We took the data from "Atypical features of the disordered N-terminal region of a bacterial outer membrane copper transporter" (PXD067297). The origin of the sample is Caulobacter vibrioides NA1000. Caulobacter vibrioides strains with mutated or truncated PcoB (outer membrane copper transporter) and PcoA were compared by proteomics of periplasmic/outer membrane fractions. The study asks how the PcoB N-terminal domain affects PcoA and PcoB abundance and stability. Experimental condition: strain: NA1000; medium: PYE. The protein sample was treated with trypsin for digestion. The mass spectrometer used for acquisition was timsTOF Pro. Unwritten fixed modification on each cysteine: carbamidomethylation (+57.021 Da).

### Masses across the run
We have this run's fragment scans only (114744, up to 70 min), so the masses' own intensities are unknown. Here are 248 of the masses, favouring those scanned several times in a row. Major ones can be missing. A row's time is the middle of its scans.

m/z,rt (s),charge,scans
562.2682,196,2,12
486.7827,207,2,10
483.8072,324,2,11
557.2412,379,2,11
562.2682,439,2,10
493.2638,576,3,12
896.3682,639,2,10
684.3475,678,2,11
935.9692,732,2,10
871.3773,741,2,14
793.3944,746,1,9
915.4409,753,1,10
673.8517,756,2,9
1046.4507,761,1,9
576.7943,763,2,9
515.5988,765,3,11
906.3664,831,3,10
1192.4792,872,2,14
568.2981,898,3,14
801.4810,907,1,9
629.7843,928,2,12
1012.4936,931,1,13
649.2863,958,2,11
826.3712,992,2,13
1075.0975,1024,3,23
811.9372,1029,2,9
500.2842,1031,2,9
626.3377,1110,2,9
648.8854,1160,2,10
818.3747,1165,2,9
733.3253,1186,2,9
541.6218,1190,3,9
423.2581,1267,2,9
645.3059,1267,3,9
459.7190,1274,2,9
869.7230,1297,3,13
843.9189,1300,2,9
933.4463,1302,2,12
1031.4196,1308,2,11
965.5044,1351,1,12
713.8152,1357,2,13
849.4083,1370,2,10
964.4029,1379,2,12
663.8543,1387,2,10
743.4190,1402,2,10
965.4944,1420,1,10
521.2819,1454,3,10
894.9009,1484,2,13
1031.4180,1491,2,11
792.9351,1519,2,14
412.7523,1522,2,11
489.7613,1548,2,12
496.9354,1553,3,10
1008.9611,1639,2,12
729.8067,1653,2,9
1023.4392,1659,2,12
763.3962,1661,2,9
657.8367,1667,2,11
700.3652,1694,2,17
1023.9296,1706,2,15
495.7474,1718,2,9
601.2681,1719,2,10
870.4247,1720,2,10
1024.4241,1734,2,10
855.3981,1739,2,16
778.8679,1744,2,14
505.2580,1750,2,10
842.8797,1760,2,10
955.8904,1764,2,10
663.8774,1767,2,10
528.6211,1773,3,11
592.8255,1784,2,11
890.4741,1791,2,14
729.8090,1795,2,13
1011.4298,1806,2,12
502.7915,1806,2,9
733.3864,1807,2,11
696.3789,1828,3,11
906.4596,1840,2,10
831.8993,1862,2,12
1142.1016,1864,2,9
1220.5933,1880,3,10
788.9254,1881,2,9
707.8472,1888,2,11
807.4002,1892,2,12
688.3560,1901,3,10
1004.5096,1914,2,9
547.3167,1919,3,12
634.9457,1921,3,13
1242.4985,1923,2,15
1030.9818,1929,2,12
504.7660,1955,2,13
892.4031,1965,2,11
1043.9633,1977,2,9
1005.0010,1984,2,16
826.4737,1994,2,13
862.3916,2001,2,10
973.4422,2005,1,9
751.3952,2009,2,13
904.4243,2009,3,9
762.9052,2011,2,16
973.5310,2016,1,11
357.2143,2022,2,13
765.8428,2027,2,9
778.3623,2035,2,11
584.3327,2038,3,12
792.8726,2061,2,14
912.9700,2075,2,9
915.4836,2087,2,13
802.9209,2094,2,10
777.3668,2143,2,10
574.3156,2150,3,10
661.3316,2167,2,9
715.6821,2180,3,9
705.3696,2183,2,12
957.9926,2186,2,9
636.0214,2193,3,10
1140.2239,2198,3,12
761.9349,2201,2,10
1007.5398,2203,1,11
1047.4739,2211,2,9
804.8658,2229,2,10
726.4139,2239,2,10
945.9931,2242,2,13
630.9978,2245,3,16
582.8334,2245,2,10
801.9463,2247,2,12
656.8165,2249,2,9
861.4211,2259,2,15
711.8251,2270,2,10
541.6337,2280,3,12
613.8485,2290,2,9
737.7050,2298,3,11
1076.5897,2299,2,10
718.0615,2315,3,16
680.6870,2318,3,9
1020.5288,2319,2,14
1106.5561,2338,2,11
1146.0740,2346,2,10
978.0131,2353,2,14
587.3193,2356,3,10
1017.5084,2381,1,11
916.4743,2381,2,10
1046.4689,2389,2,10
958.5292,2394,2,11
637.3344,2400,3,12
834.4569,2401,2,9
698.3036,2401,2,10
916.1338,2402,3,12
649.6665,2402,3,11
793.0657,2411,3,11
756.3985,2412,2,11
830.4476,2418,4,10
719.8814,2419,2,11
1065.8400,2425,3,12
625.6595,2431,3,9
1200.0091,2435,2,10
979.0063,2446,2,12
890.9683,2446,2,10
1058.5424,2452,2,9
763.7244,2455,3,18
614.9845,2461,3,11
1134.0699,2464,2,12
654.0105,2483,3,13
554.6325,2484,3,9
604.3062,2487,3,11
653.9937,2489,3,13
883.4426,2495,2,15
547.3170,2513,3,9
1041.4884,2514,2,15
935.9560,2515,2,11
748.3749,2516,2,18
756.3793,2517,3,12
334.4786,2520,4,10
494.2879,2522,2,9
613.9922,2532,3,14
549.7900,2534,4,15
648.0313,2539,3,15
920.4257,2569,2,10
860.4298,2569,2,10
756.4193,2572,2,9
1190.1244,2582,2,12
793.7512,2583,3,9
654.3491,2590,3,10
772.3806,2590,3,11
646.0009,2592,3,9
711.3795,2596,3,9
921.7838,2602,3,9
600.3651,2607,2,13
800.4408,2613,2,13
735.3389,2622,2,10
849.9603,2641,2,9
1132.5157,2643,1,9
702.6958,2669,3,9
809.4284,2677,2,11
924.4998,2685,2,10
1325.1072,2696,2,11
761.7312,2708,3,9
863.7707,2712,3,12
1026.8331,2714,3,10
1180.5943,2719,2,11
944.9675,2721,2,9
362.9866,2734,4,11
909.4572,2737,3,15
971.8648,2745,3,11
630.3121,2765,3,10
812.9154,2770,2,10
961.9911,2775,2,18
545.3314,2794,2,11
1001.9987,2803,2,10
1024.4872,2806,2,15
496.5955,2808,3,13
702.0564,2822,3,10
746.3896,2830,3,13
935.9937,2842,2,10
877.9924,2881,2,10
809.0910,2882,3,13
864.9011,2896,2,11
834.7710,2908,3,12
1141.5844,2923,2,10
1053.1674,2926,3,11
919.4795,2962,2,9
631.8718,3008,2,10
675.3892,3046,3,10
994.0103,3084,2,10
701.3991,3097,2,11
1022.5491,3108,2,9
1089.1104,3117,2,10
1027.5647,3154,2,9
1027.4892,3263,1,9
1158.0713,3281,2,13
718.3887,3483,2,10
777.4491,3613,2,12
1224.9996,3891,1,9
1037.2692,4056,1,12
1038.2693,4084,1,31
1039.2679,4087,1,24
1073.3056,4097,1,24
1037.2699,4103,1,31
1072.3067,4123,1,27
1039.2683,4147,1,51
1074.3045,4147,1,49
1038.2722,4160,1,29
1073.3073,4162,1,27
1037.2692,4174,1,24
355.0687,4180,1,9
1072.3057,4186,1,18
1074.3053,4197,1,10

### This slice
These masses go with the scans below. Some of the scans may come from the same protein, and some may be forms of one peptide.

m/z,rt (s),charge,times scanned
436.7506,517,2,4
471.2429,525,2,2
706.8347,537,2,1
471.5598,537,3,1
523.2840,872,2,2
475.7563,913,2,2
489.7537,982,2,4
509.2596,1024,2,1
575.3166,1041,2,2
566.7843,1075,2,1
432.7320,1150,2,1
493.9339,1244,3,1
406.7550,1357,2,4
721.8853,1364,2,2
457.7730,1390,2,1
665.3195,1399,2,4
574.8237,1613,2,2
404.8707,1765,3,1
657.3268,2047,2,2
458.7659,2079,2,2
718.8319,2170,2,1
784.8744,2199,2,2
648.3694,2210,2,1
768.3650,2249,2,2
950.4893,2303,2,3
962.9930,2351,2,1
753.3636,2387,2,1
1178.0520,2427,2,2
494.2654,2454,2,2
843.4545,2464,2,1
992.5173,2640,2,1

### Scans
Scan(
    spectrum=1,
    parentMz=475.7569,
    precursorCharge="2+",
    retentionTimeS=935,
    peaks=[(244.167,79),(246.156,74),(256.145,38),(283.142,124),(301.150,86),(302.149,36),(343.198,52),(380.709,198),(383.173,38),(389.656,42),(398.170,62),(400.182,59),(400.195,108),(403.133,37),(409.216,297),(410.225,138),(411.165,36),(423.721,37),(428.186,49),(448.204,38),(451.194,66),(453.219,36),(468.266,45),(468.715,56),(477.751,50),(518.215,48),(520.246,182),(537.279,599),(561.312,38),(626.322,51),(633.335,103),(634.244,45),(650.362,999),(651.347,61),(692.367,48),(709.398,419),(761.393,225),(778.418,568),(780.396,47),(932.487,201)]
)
Fragment ions:
y2	246.16
b3-H2O	283.14
b3	301.15
int. TQL	343.20
y3	409.22
y4-NH3	520.25
y4	537.28
y5-NH3	633.34
y5	650.36
y6-NH3	761.39
y6	778.42
Proposed peptide: ATQLQYAR (99%)

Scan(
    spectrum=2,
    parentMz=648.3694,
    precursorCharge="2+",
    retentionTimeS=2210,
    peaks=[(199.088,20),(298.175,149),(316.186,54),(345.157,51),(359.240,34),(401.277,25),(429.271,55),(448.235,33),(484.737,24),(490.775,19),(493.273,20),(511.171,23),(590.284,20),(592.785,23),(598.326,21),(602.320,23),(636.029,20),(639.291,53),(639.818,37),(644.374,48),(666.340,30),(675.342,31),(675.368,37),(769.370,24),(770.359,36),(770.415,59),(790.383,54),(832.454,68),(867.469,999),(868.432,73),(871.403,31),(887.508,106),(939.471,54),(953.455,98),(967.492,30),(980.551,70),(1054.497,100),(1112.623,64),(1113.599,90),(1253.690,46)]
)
Fragment ions:
b3-H2O	298.18
b3	316.19
a4	401.28
b4	429.27
y9++	490.78
int. PPALN	493.27
y5	602.32
y7	770.42
y8	867.47
y9	980.55
Proposed peptide: TTILPPALNAER (90%)
Probably co-isolated: GWTYDNIAAMR (2+, m/z 649.30): b3 345.16, y4 448.24, y7 790.38, y8 953.46, y9 1054.50

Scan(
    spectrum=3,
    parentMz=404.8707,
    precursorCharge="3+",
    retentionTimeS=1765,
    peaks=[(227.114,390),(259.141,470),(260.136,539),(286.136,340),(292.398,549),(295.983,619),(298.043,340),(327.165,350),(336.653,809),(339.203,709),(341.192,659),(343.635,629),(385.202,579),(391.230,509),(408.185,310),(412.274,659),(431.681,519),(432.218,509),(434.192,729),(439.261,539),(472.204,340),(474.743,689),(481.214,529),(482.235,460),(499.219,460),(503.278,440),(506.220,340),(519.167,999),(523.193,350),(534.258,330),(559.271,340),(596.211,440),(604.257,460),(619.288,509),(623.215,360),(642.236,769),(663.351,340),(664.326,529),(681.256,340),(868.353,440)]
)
Fragment ions: none made
Proposed peptide: not identified

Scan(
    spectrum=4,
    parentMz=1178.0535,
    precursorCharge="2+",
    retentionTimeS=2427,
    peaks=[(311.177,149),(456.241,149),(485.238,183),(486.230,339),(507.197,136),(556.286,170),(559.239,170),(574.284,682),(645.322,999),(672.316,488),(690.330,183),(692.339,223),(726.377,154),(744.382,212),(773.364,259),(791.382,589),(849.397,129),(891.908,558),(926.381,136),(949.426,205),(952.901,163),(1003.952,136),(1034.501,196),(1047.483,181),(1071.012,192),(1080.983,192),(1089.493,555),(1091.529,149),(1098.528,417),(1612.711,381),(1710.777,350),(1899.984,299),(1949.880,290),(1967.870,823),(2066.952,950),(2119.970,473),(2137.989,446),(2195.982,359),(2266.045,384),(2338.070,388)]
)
Fragment ions: none made
Proposed peptide: none found

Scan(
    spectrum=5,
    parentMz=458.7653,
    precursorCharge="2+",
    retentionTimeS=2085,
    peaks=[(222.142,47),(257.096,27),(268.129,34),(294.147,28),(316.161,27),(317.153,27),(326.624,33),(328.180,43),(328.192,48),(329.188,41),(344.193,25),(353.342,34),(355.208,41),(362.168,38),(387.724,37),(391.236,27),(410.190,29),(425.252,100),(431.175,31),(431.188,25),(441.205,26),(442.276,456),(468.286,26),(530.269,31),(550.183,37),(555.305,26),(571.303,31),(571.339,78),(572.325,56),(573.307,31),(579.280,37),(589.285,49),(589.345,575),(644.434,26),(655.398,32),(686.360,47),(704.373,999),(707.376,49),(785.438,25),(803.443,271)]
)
Fragment ions:
b3	328.19
int. VDF	362.17
y4-NH3	425.25
y4	442.28
y5-NH3	572.33
y5	589.35
y6-H2O	686.36
y6	704.37
y7-H2O	785.44
y7	803.44
Proposed peptide: LVDFPAVR (99%)

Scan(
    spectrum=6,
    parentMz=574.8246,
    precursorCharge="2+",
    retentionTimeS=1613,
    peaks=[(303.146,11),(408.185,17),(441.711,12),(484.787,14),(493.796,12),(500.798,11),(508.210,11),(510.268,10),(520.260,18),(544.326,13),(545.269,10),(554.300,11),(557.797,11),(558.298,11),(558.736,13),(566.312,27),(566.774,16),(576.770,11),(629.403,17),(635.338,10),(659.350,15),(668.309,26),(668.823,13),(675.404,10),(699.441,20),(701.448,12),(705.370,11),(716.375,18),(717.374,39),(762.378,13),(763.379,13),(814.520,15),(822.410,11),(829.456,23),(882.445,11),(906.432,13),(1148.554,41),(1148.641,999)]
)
Fragment ions:
b2-NH3	303.15
y8-NH3++	484.79
b4	520.26
precursor-NH3++	566.31
y5	629.40
b6	762.38
precursor	1148.64
Proposed peptide: YREALEVLR (40%)

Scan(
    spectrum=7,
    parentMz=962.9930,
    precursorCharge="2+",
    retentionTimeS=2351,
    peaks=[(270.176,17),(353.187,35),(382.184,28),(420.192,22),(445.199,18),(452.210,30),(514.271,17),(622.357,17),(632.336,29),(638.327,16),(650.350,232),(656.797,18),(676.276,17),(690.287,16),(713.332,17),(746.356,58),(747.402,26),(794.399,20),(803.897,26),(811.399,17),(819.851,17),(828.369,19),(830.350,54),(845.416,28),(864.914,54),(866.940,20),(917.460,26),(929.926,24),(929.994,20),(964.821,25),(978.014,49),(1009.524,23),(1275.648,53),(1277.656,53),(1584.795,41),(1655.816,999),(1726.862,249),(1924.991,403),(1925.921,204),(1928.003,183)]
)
Fragment ions:
a7	622.36
b7-H2O	632.34
y12++	638.33
b7	650.35
y7	746.36
b8	747.40
b10	1009.52
y12	1275.65
y16	1655.82
y17	1726.86
precursor	1924.99
Proposed peptide: VVAPPGEPYVAVGSGPSWR (90%)

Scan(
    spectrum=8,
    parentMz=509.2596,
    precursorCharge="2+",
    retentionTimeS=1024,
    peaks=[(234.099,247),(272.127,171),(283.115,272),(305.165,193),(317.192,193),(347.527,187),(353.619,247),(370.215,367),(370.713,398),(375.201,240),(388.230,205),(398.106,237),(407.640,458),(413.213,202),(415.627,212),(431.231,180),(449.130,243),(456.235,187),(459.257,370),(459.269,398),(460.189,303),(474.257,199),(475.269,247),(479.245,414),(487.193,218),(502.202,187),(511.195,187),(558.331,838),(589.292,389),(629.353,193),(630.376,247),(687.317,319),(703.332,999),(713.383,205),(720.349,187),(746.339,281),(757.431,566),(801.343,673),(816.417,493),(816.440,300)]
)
Fragment ions:
y3	317.19
y8-NH3++	370.71
y4	388.23
y5	459.27
b4	460.19
y6	558.33
y8	757.43
Proposed peptide: EMQAVAAAAR (99%)
Probably co-isolated: TTINDVAER (2+, m/z 509.76): y3 375.20, y5 589.29, y6 703.33, y7 816.42

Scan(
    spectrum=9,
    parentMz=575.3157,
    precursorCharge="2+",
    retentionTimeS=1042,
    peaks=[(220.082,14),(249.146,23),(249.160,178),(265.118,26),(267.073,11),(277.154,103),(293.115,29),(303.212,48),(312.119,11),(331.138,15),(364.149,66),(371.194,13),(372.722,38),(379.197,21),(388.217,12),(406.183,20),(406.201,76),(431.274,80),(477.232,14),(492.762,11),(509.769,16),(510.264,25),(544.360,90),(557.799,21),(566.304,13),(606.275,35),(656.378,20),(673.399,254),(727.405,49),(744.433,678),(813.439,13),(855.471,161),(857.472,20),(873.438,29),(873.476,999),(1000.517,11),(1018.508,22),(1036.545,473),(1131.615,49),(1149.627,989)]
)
Fragment ions:
a2	249.16
int. YE-CO	265.12
b2	277.15
int. YE	293.12
y2	303.21
int. YEA	364.15
int. ELQ	371.19
y6++	372.72
b3	406.20
y3	431.27
b4	477.23
y8-H2O++	509.77
y8-NH3++	510.26
y4	544.36
precursor-H2O++	566.30
b5	606.28
y5-NH3	656.38
y5	673.40
y6-NH3	727.41
y6	744.43
y7-H2O	855.47
y7	873.48
y8	1036.55
precursor	1149.63
Proposed peptide: LYEAELQKR (99%)

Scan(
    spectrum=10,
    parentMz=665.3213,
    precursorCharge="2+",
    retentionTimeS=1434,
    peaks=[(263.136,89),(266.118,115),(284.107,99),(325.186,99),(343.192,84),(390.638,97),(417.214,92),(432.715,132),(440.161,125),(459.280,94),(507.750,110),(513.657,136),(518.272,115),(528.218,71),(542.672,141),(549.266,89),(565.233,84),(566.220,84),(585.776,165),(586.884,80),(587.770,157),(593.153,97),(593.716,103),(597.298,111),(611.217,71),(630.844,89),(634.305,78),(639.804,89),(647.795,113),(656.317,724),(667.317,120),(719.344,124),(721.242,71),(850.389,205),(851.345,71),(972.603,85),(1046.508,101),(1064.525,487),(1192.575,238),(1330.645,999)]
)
Fragment ions:
precursor-H2O++	656.32
y6	719.34
y7	850.39
y9-H2O	1046.51
y9	1064.53
y10	1192.58
Proposed peptide: HQTLMGNPEFR (90%)

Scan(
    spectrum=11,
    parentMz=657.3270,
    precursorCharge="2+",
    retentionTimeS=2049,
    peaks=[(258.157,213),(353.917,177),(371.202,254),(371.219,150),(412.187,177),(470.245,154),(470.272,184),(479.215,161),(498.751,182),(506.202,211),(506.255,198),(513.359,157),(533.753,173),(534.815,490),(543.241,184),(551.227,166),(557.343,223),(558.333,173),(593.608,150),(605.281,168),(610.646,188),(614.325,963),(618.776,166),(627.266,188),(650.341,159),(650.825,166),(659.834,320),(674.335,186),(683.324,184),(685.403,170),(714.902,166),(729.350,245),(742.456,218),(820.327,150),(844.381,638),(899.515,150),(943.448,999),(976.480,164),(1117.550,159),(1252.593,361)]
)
Fragment ions:
b3	371.20
b4	470.27
y6	614.33
y7	729.35
y8	844.38
y9	943.45
Proposed peptide: AIWVDDPAVGDR (90%)

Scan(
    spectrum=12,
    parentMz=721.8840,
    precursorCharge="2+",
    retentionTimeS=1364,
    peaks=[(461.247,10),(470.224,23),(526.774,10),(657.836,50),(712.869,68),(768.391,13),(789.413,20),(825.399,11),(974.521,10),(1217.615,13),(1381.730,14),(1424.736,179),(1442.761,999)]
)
Fragment ions:
y4	461.25
b4	470.22
y12++	657.84
precursor-H2O++	712.87
b7	768.39
y7	789.41
y11	1217.62
precursor	1442.76
Proposed peptide: KPEDALNTINATR (90%)

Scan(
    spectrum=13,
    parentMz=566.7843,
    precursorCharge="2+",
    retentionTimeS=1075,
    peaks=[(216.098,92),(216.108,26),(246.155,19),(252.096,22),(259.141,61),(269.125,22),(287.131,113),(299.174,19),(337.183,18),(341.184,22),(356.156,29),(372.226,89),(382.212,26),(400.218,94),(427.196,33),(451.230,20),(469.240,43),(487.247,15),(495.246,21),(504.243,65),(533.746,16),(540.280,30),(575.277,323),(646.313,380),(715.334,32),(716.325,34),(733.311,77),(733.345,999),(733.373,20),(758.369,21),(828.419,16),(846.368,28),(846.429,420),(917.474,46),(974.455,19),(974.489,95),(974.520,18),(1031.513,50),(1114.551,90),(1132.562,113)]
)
Fragment ions:
b3	216.10
y2	246.16
a4	259.14
b4-H2O	269.13
b4	287.13
a5	372.23
b5-H2O	382.21
b5	400.22
b6-H2O	469.24
b6	487.25
y4	504.24
b7-H2O	540.28
y5	575.28
y6	646.31
y7-H2O	715.33
y7-NH3	716.33
y7	733.35
b9	758.37
y8-H2O	828.42
y8	846.43
y9	917.47
y10	974.49
y11	1031.51
precursor	1132.56
Proposed peptide: TGGALSAAEEAR (99%)

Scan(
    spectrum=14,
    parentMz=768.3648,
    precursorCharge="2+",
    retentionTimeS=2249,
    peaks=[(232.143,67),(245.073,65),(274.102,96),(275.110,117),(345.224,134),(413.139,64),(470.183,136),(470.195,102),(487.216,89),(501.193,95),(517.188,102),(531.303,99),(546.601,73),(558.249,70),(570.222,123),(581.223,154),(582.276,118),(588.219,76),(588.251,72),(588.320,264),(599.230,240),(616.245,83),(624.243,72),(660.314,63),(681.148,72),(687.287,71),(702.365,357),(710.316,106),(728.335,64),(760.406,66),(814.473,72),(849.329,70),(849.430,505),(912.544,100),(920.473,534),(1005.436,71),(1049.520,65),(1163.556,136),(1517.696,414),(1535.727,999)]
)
Fragment ions:
y2	232.14
int. SAD	274.10
y3	345.22
b5-NH3	470.18
b5	487.22
y4	531.30
y10++	582.28
y5	588.32
b6-NH3	599.23
b7	687.29
y6	702.37
y13-NH3++	710.32
y7	849.43
y8	920.47
b10	1005.44
y9	1049.52
y10	1163.56
precursor	1535.73
Proposed peptide: VSADNEAFNGWIGR (99%)

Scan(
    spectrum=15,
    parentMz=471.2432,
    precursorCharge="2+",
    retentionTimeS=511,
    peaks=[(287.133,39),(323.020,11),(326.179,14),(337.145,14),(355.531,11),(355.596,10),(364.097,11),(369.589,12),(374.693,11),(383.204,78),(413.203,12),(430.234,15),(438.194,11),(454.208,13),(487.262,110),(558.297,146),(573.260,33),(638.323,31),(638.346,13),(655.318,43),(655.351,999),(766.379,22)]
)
Fragment ions:
b3	287.13
y3-NH3	326.18
y8-H2O++	383.20
y4	430.23
b5-NH3	438.19
y5	487.26
y6	558.30
y7-NH3	638.32
y7	655.35
y8-NH3	766.38
Proposed peptide: TGQPAGSPAR (90%)

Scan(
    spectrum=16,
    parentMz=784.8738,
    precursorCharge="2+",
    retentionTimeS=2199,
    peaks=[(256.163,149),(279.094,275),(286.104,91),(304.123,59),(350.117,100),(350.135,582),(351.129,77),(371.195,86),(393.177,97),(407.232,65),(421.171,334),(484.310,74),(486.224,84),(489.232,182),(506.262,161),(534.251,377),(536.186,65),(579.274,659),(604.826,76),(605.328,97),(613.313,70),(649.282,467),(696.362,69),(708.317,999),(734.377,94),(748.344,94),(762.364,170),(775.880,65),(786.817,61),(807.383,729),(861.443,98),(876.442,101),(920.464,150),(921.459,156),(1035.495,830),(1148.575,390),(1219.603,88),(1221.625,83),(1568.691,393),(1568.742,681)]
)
Fragment ions:
int. AAL	256.16
b2	279.09
b3	350.14
int. DAAL	371.20
a4	393.18
b4	421.17
a5	506.26
b5	534.25
y5	579.27
b6	649.28
y6	708.32
b7	762.36
precursor-H2O++	775.88
y7	807.38
b8	861.44
y8	920.46
y8 M+1	921.46
y9	1035.50
y10	1148.58
y11	1219.60
precursor	1568.74
Proposed peptide: YDAALDLVETDTSR (99%)

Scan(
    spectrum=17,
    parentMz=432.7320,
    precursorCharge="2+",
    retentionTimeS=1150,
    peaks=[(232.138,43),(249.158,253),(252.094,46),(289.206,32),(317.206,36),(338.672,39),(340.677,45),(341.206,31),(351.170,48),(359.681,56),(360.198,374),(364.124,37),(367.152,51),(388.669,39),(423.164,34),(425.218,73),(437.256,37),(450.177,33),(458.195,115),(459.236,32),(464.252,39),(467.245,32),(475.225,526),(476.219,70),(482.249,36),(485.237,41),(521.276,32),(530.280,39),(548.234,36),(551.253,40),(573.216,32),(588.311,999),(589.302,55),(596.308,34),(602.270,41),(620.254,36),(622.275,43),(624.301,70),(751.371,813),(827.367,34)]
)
Fragment ions:
y2	232.14
a2	249.16
y3	360.20
y4-NH3	458.20
y4	475.23
y5	588.31
y6	751.37
Proposed peptide: LYIDQGR (99%)

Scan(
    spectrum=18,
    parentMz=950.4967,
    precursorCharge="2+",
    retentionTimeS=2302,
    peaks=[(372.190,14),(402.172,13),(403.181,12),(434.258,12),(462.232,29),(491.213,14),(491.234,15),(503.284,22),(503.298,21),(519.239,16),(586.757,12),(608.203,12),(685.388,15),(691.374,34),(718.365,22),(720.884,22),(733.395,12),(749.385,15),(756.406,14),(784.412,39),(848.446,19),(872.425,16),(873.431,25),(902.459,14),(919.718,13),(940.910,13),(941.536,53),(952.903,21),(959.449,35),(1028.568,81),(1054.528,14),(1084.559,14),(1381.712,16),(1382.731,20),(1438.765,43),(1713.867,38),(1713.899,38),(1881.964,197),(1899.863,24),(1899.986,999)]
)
Fragment ions:
b5	462.23
y4	503.30
y12++	691.37
y16-H2O++	848.45
b9	872.43
y8	941.54
b10	959.45
y9	1028.57
y13	1438.77
y16	1713.90
precursor	1899.99
Proposed peptide: VSFGAGPQQSPDIIQVTR (90%)

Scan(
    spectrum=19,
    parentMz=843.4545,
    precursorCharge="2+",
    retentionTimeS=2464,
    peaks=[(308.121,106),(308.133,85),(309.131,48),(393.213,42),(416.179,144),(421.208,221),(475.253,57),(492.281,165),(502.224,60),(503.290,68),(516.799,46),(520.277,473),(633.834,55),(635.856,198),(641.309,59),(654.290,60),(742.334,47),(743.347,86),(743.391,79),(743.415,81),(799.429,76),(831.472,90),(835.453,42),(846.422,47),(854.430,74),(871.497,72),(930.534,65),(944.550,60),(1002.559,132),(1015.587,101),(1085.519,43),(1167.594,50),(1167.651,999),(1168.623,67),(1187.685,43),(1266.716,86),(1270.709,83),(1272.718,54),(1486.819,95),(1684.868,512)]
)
Fragment ions:
b4	416.18
y5	503.29
y14++	635.86
b8	742.33
y16++	743.42
y9	831.47
y10	944.55
y11	1015.59
y14	1270.71
Proposed peptide: AEQSPSAALSAAVAGVTR (90%)
Probably co-isolated: SGYLVPAAGVVEVNGVR (2+, m/z 843.95): b3 308.12, b4 421.21, b5 520.28, y8 871.50, y12 1167.65, y13 1266.72

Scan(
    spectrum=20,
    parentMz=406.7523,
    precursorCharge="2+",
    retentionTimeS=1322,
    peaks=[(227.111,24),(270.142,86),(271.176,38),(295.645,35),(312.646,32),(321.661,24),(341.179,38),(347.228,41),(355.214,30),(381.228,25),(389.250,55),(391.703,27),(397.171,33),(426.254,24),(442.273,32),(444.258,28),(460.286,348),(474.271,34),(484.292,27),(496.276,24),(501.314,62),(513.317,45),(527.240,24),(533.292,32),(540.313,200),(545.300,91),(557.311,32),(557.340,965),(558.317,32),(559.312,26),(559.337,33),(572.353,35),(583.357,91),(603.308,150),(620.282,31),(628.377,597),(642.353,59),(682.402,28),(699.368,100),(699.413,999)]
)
Fragment ions:
int. PAT	270.14
y2-NH3	271.18
int. APAT	341.18
y3	389.25
y4-H2O	442.27
y4	460.29
y5-NH3	540.31
y5	557.34
y6	628.38
y7	699.41
Proposed peptide: IAAPATLR (99%)

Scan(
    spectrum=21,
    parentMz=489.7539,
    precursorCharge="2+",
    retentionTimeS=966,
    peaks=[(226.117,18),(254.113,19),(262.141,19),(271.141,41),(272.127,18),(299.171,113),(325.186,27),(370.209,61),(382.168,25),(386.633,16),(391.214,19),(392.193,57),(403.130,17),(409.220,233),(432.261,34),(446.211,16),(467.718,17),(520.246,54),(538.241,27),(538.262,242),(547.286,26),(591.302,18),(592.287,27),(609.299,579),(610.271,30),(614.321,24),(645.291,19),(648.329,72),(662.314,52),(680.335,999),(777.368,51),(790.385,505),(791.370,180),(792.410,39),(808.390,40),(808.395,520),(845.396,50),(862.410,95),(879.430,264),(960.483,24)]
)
Fragment ions:
int. AQA	271.14
b3	299.17
b4	370.21
y3-NH3	392.19
y3	409.22
y4-H2O	520.25
y4	538.26
y5	609.30
y6	680.34
y7-H2O	790.39
y7-NH3	791.37
y7	808.40
y8-NH3	862.41
y8	879.43
Proposed peptide: VAQAAEFSR (99%)

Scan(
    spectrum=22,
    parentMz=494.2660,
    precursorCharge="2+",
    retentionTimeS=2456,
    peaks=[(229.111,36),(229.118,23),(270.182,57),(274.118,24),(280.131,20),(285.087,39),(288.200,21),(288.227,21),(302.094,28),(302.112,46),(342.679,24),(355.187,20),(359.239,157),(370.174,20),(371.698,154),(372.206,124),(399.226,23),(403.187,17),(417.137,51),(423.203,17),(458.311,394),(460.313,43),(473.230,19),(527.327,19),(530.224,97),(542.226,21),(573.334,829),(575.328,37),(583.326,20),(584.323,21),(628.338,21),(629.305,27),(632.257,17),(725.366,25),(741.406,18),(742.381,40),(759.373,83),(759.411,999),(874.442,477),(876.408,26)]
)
Fragment ions:
b2	229.12
int. DW-CO	274.12
y2	288.20
int. DW	302.11
y3	359.24
y6-NH3++	371.70
int. DVAL	399.23
int. DWD	417.14
y4	458.31
b4	530.22
y5	573.33
y6-H2O	741.41
y6-NH3	742.38
y6	759.41
y7	874.44
Proposed peptide: LDWDVALR (99%)

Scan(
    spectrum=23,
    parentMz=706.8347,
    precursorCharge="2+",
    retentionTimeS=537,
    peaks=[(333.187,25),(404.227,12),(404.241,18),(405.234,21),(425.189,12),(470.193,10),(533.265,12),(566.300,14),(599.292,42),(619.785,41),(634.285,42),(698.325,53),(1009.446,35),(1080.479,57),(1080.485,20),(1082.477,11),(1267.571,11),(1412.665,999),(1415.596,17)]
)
Fragment ions:
y2	333.19
y3	404.23
y4	533.27
y9++	599.29
precursor-NH3++	698.33
b8	1009.45
b9	1080.48
precursor	1412.67
Proposed peptide: SQHQNREEAWK (90%)

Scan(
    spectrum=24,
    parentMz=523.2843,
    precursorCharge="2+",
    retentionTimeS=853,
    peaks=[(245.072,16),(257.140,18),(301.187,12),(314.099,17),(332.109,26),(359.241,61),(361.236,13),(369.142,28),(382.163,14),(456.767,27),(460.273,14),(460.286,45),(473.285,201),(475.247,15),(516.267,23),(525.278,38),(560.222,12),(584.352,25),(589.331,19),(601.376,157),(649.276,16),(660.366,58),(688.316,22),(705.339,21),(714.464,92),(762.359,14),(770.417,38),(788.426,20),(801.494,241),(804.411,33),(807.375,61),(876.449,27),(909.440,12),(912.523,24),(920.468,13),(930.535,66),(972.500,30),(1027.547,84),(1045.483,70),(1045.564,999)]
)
Fragment ions:
b3-H2O	314.10
b3	332.11
y8-H2O++	456.77
y4	473.29
y5-NH3	584.35
y5	601.38
y6	714.46
y7	801.49
y8-H2O	912.52
y8	930.54
precursor	1045.56
Proposed peptide: DESLKGQIR (99%)
Probably co-isolated: EEQAETALR (2+, m/z 523.76): y3 359.24, y4 460.29, y5 589.33, y6 660.37, y7 788.43

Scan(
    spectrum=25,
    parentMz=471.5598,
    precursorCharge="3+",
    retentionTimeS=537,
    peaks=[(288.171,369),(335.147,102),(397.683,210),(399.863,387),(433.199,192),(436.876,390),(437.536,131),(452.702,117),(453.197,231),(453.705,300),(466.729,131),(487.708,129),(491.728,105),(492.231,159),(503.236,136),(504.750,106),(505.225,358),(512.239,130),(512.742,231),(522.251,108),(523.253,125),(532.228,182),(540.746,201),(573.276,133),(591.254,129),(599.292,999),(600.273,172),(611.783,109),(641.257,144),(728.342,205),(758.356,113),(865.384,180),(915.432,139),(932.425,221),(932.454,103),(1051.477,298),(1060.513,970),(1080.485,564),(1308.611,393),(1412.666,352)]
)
Fragment ions:
b3-H2O	335.15
y9+++	399.86
y7++	466.73
b8++	505.23
y8-NH3++	522.25
b9-NH3++	532.23
b9++	540.75
y9++	599.29
y7-NH3	915.43
y7	932.45
y8	1060.51
b9	1080.49
y10-NH3	1308.61
precursor	1412.67
Proposed peptide: SQHQNREEAWK (99%)

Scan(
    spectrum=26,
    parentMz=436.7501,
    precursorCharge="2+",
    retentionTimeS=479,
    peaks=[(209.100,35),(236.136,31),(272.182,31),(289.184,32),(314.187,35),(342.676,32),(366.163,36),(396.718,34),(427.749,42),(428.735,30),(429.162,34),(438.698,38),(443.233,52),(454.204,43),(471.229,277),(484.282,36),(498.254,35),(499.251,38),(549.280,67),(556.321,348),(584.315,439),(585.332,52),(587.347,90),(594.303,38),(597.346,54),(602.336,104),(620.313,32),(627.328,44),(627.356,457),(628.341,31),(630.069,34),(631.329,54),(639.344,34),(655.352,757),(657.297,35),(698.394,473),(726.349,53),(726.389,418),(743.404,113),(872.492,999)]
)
Fragment ions:
y3	289.18
precursor-H2O++	427.75
a4	443.23
b4-NH3	454.20
b4	471.23
a5	556.32
b5	584.32
y6	587.35
a6	627.36
b6	655.35
a7	698.39
b7	726.39
precursor	872.49
Proposed peptide: ERANLAAK (95%)

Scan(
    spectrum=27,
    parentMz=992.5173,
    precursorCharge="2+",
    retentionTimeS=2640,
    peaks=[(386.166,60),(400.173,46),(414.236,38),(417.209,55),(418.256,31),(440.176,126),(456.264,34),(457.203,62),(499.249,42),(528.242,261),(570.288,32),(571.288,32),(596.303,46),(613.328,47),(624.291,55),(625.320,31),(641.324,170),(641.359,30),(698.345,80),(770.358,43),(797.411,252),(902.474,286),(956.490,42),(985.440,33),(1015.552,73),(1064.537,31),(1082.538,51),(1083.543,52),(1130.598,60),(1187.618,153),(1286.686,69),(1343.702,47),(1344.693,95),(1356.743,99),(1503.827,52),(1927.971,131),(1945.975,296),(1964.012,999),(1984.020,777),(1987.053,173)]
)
Fragment ions:
b4	386.17
b5-NH3	440.18
b5	457.20
b6	528.24
a7	613.33
b7-NH3	624.29
b7	641.32
b8	698.35
b9	797.41
y9	902.47
y10	1015.55
b12-H2O	1064.54
b12	1082.54
b12 M+1	1083.54
y11	1130.60
y12	1187.62
y13	1286.69
y14	1343.70
precursor	1984.02
Proposed peptide: AQADAALGVGDLPGAMQAVTK (90%)

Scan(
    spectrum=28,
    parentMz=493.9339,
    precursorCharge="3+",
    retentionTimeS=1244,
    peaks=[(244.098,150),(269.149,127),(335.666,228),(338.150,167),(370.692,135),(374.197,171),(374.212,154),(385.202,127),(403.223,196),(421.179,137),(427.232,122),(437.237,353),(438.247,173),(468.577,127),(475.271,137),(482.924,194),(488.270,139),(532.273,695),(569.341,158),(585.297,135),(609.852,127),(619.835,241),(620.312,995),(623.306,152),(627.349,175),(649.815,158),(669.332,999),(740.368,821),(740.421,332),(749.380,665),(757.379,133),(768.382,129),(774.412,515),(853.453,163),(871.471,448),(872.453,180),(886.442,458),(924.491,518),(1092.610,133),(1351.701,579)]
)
Fragment ions:
y6++	370.69
y7++	427.23
y4	532.27
b6	627.35
y5	669.33
y6	740.37
b7	740.42
y7	853.45
y8	924.49
y12	1351.70
Proposed peptide: KNEALAIAHEEVR (99%)

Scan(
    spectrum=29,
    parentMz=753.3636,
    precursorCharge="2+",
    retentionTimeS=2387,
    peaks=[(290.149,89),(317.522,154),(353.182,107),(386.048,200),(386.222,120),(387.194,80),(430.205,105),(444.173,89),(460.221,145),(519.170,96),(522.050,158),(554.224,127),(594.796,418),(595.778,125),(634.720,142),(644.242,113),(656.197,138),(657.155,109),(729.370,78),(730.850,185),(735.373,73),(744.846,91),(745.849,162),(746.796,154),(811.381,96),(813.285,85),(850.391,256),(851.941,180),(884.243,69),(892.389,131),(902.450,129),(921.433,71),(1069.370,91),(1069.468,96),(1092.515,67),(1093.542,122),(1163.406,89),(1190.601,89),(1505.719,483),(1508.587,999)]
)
Fragment ions:
a3	290.15
y3	386.22
y10++	594.80
precursor-NH3++	744.85
y6	850.39
y7	921.43
precursor	1505.72
Proposed peptide: GPYPGIAYWDPNR (65%)

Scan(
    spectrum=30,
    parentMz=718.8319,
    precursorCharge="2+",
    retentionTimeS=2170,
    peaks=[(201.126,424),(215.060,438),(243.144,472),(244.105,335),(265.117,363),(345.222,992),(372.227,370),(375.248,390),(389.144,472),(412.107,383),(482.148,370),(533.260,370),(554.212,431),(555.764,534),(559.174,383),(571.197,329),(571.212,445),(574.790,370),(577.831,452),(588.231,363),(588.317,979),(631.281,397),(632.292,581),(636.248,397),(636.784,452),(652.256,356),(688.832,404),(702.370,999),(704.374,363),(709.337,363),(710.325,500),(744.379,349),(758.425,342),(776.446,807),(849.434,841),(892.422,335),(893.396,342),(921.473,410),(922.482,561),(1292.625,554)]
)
Relative to scan 14, this peptide measures about 99.07 Da lighter. Shared peaks include scan 14's y3, y5, y6 and y7. Shifted by that mass: that scan's b7 to 588.23 (b6 here).
Fragment ions:
y3	345.22
b6-NH3	571.20
b6	588.23
y5	588.32
y11-NH3++	631.28
y6	702.37
precursor-NH3++	710.33
y7	849.43
Proposed peptide: SADNEAFNGWIGR (75%)

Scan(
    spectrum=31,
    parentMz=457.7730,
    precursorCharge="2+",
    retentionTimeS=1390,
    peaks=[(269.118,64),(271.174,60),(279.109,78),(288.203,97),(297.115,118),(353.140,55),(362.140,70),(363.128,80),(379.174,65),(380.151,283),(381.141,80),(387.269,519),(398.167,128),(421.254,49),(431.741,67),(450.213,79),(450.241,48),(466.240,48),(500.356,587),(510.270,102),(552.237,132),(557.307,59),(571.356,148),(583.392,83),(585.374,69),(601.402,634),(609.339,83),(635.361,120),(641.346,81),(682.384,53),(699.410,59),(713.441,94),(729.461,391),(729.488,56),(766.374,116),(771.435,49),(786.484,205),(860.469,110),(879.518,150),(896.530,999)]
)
Fragment ions:
y2-NH3	271.17
y2	288.20
y3	387.27
b4-NH3	398.17
y4	500.36
b5-H2O	510.27
y5-H2O	583.39
y5	601.40
b6-H2O	609.34
y6	729.46
y7	786.48
Proposed peptide: QGQTLVLR (99%)

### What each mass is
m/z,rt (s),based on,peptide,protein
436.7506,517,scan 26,ERANLAAK,prfB
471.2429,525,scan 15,TGQPAGSPAR,Endoglucanase H (A0A0H3C9N9)
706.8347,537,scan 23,SQHQNREEAWK,prfB
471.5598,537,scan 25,SQHQNREEAWK,prfB
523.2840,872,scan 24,DESLKGQIR,DUF2939 domain-containing protein (A0A0H3CA78)
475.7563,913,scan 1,ATQLQYAR,Endoglucanase H (A0A0H3C9N9)
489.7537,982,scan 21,VAQAAEFSR,Endoglucanase H (A0A0H3C9N9)
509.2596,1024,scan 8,EMQAVAAAAR,Two-component sensor histidine kinase (A0A0H3C5Y9)
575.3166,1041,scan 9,LYEAELQKR,prfB
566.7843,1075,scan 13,TGGALSAAEEAR,Endoglucanase H (A0A0H3C9N9)
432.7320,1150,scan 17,LYIDQGR,Endoglucanase H (A0A0H3C9N9)
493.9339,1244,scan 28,KNEALAIAHEEVR,Two-component sensor histidine kinase (A0A0H3C5Y9)
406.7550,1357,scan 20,IAAPATLR,Endoglucanase H (A0A0H3C9N9)
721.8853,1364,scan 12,KPEDALNTINATR,Endoglucanase H (A0A0H3C9N9)
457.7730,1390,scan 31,QGQTLVLR,Endoglucanase H (A0A0H3C9N9)
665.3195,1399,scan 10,HQTLMGNPEFR,Endoglucanase H (A0A0H3C9N9)
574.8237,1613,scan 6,YREALEVLR (only a guess),"Endoglucanase H (A0A0H3C9N9), if the peptide is right"
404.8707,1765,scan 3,unassigned,-
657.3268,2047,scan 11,AIWVDDPAVGDR,Endoglucanase H (A0A0H3C9N9)
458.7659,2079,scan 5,LVDFPAVR,a variant or close relative of DUF2939 domain-containing protein (A0A0H3CA78)
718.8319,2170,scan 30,SADNEAFNGWIGR (uncertain),"Endoglucanase H (A0A0H3C9N9), if the peptide is right"
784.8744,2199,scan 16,YDAALDLVETDTSR,Endoglucanase H (A0A0H3C9N9)
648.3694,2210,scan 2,TTILPPALNAER,Endoglucanase H (A0A0H3C9N9)
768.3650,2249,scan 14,VSADNEAFNGWIGR,Endoglucanase H (A0A0H3C9N9)
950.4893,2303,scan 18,VSFGAGPQQSPDIIQVTR,Endoglucanase H (A0A0H3C9N9)
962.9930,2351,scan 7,VVAPPGEPYVAVGSGPSWR,Endoglucanase H (A0A0H3C9N9)
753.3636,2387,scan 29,GPYPGIAYWDPNR (uncertain),"DUF2939 domain-containing protein (A0A0H3CA78), if the peptide is right"
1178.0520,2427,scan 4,unassigned,-
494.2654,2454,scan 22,LDWDVALR,a variant or close relative of prfB
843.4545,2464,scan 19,AEQSPSAALSAAVAGVTR,Endoglucanase H (A0A0H3C9N9)
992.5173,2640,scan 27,AQADAALGVGDLPGAMQAVTK,Endoglucanase H (A0A0H3C9N9)

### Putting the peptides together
- Scans 1, 2, 7, 10, 11, 12, 13, 14, 15, 16, 17, 18, 19, 20, 21, 27 and 31: 17 peptides of Endoglucanase H (CCNA_02137, A0A0H3C9N9). These scans cover residues 41-49, 65-72, 234-300, 449-459, 532-552, 599-614, 649-655, 774-798, 812-825, 858-869, 926-939 and 946-955 of its 958 residues. Scans 6 and 30 may belong here too.
- Scans 5 and 24: 2 peptides of DUF2939 domain-containing protein (CCNA_02608, A0A0H3CA78) or of its close relatives. Scan 29 may belong here too.
- Scans 8 and 28: 2 peptides of Two-component sensor histidine kinase (CCNA_01207, A0A0H3C5Y9). These scans cover residues 183-195 and 242-251 of its 393 residues.
- Scans 9, 22, 23, 25 and 26: 4 peptides of Peptide chain release factor 2 (prfB, B8GWM3) or of its close relatives.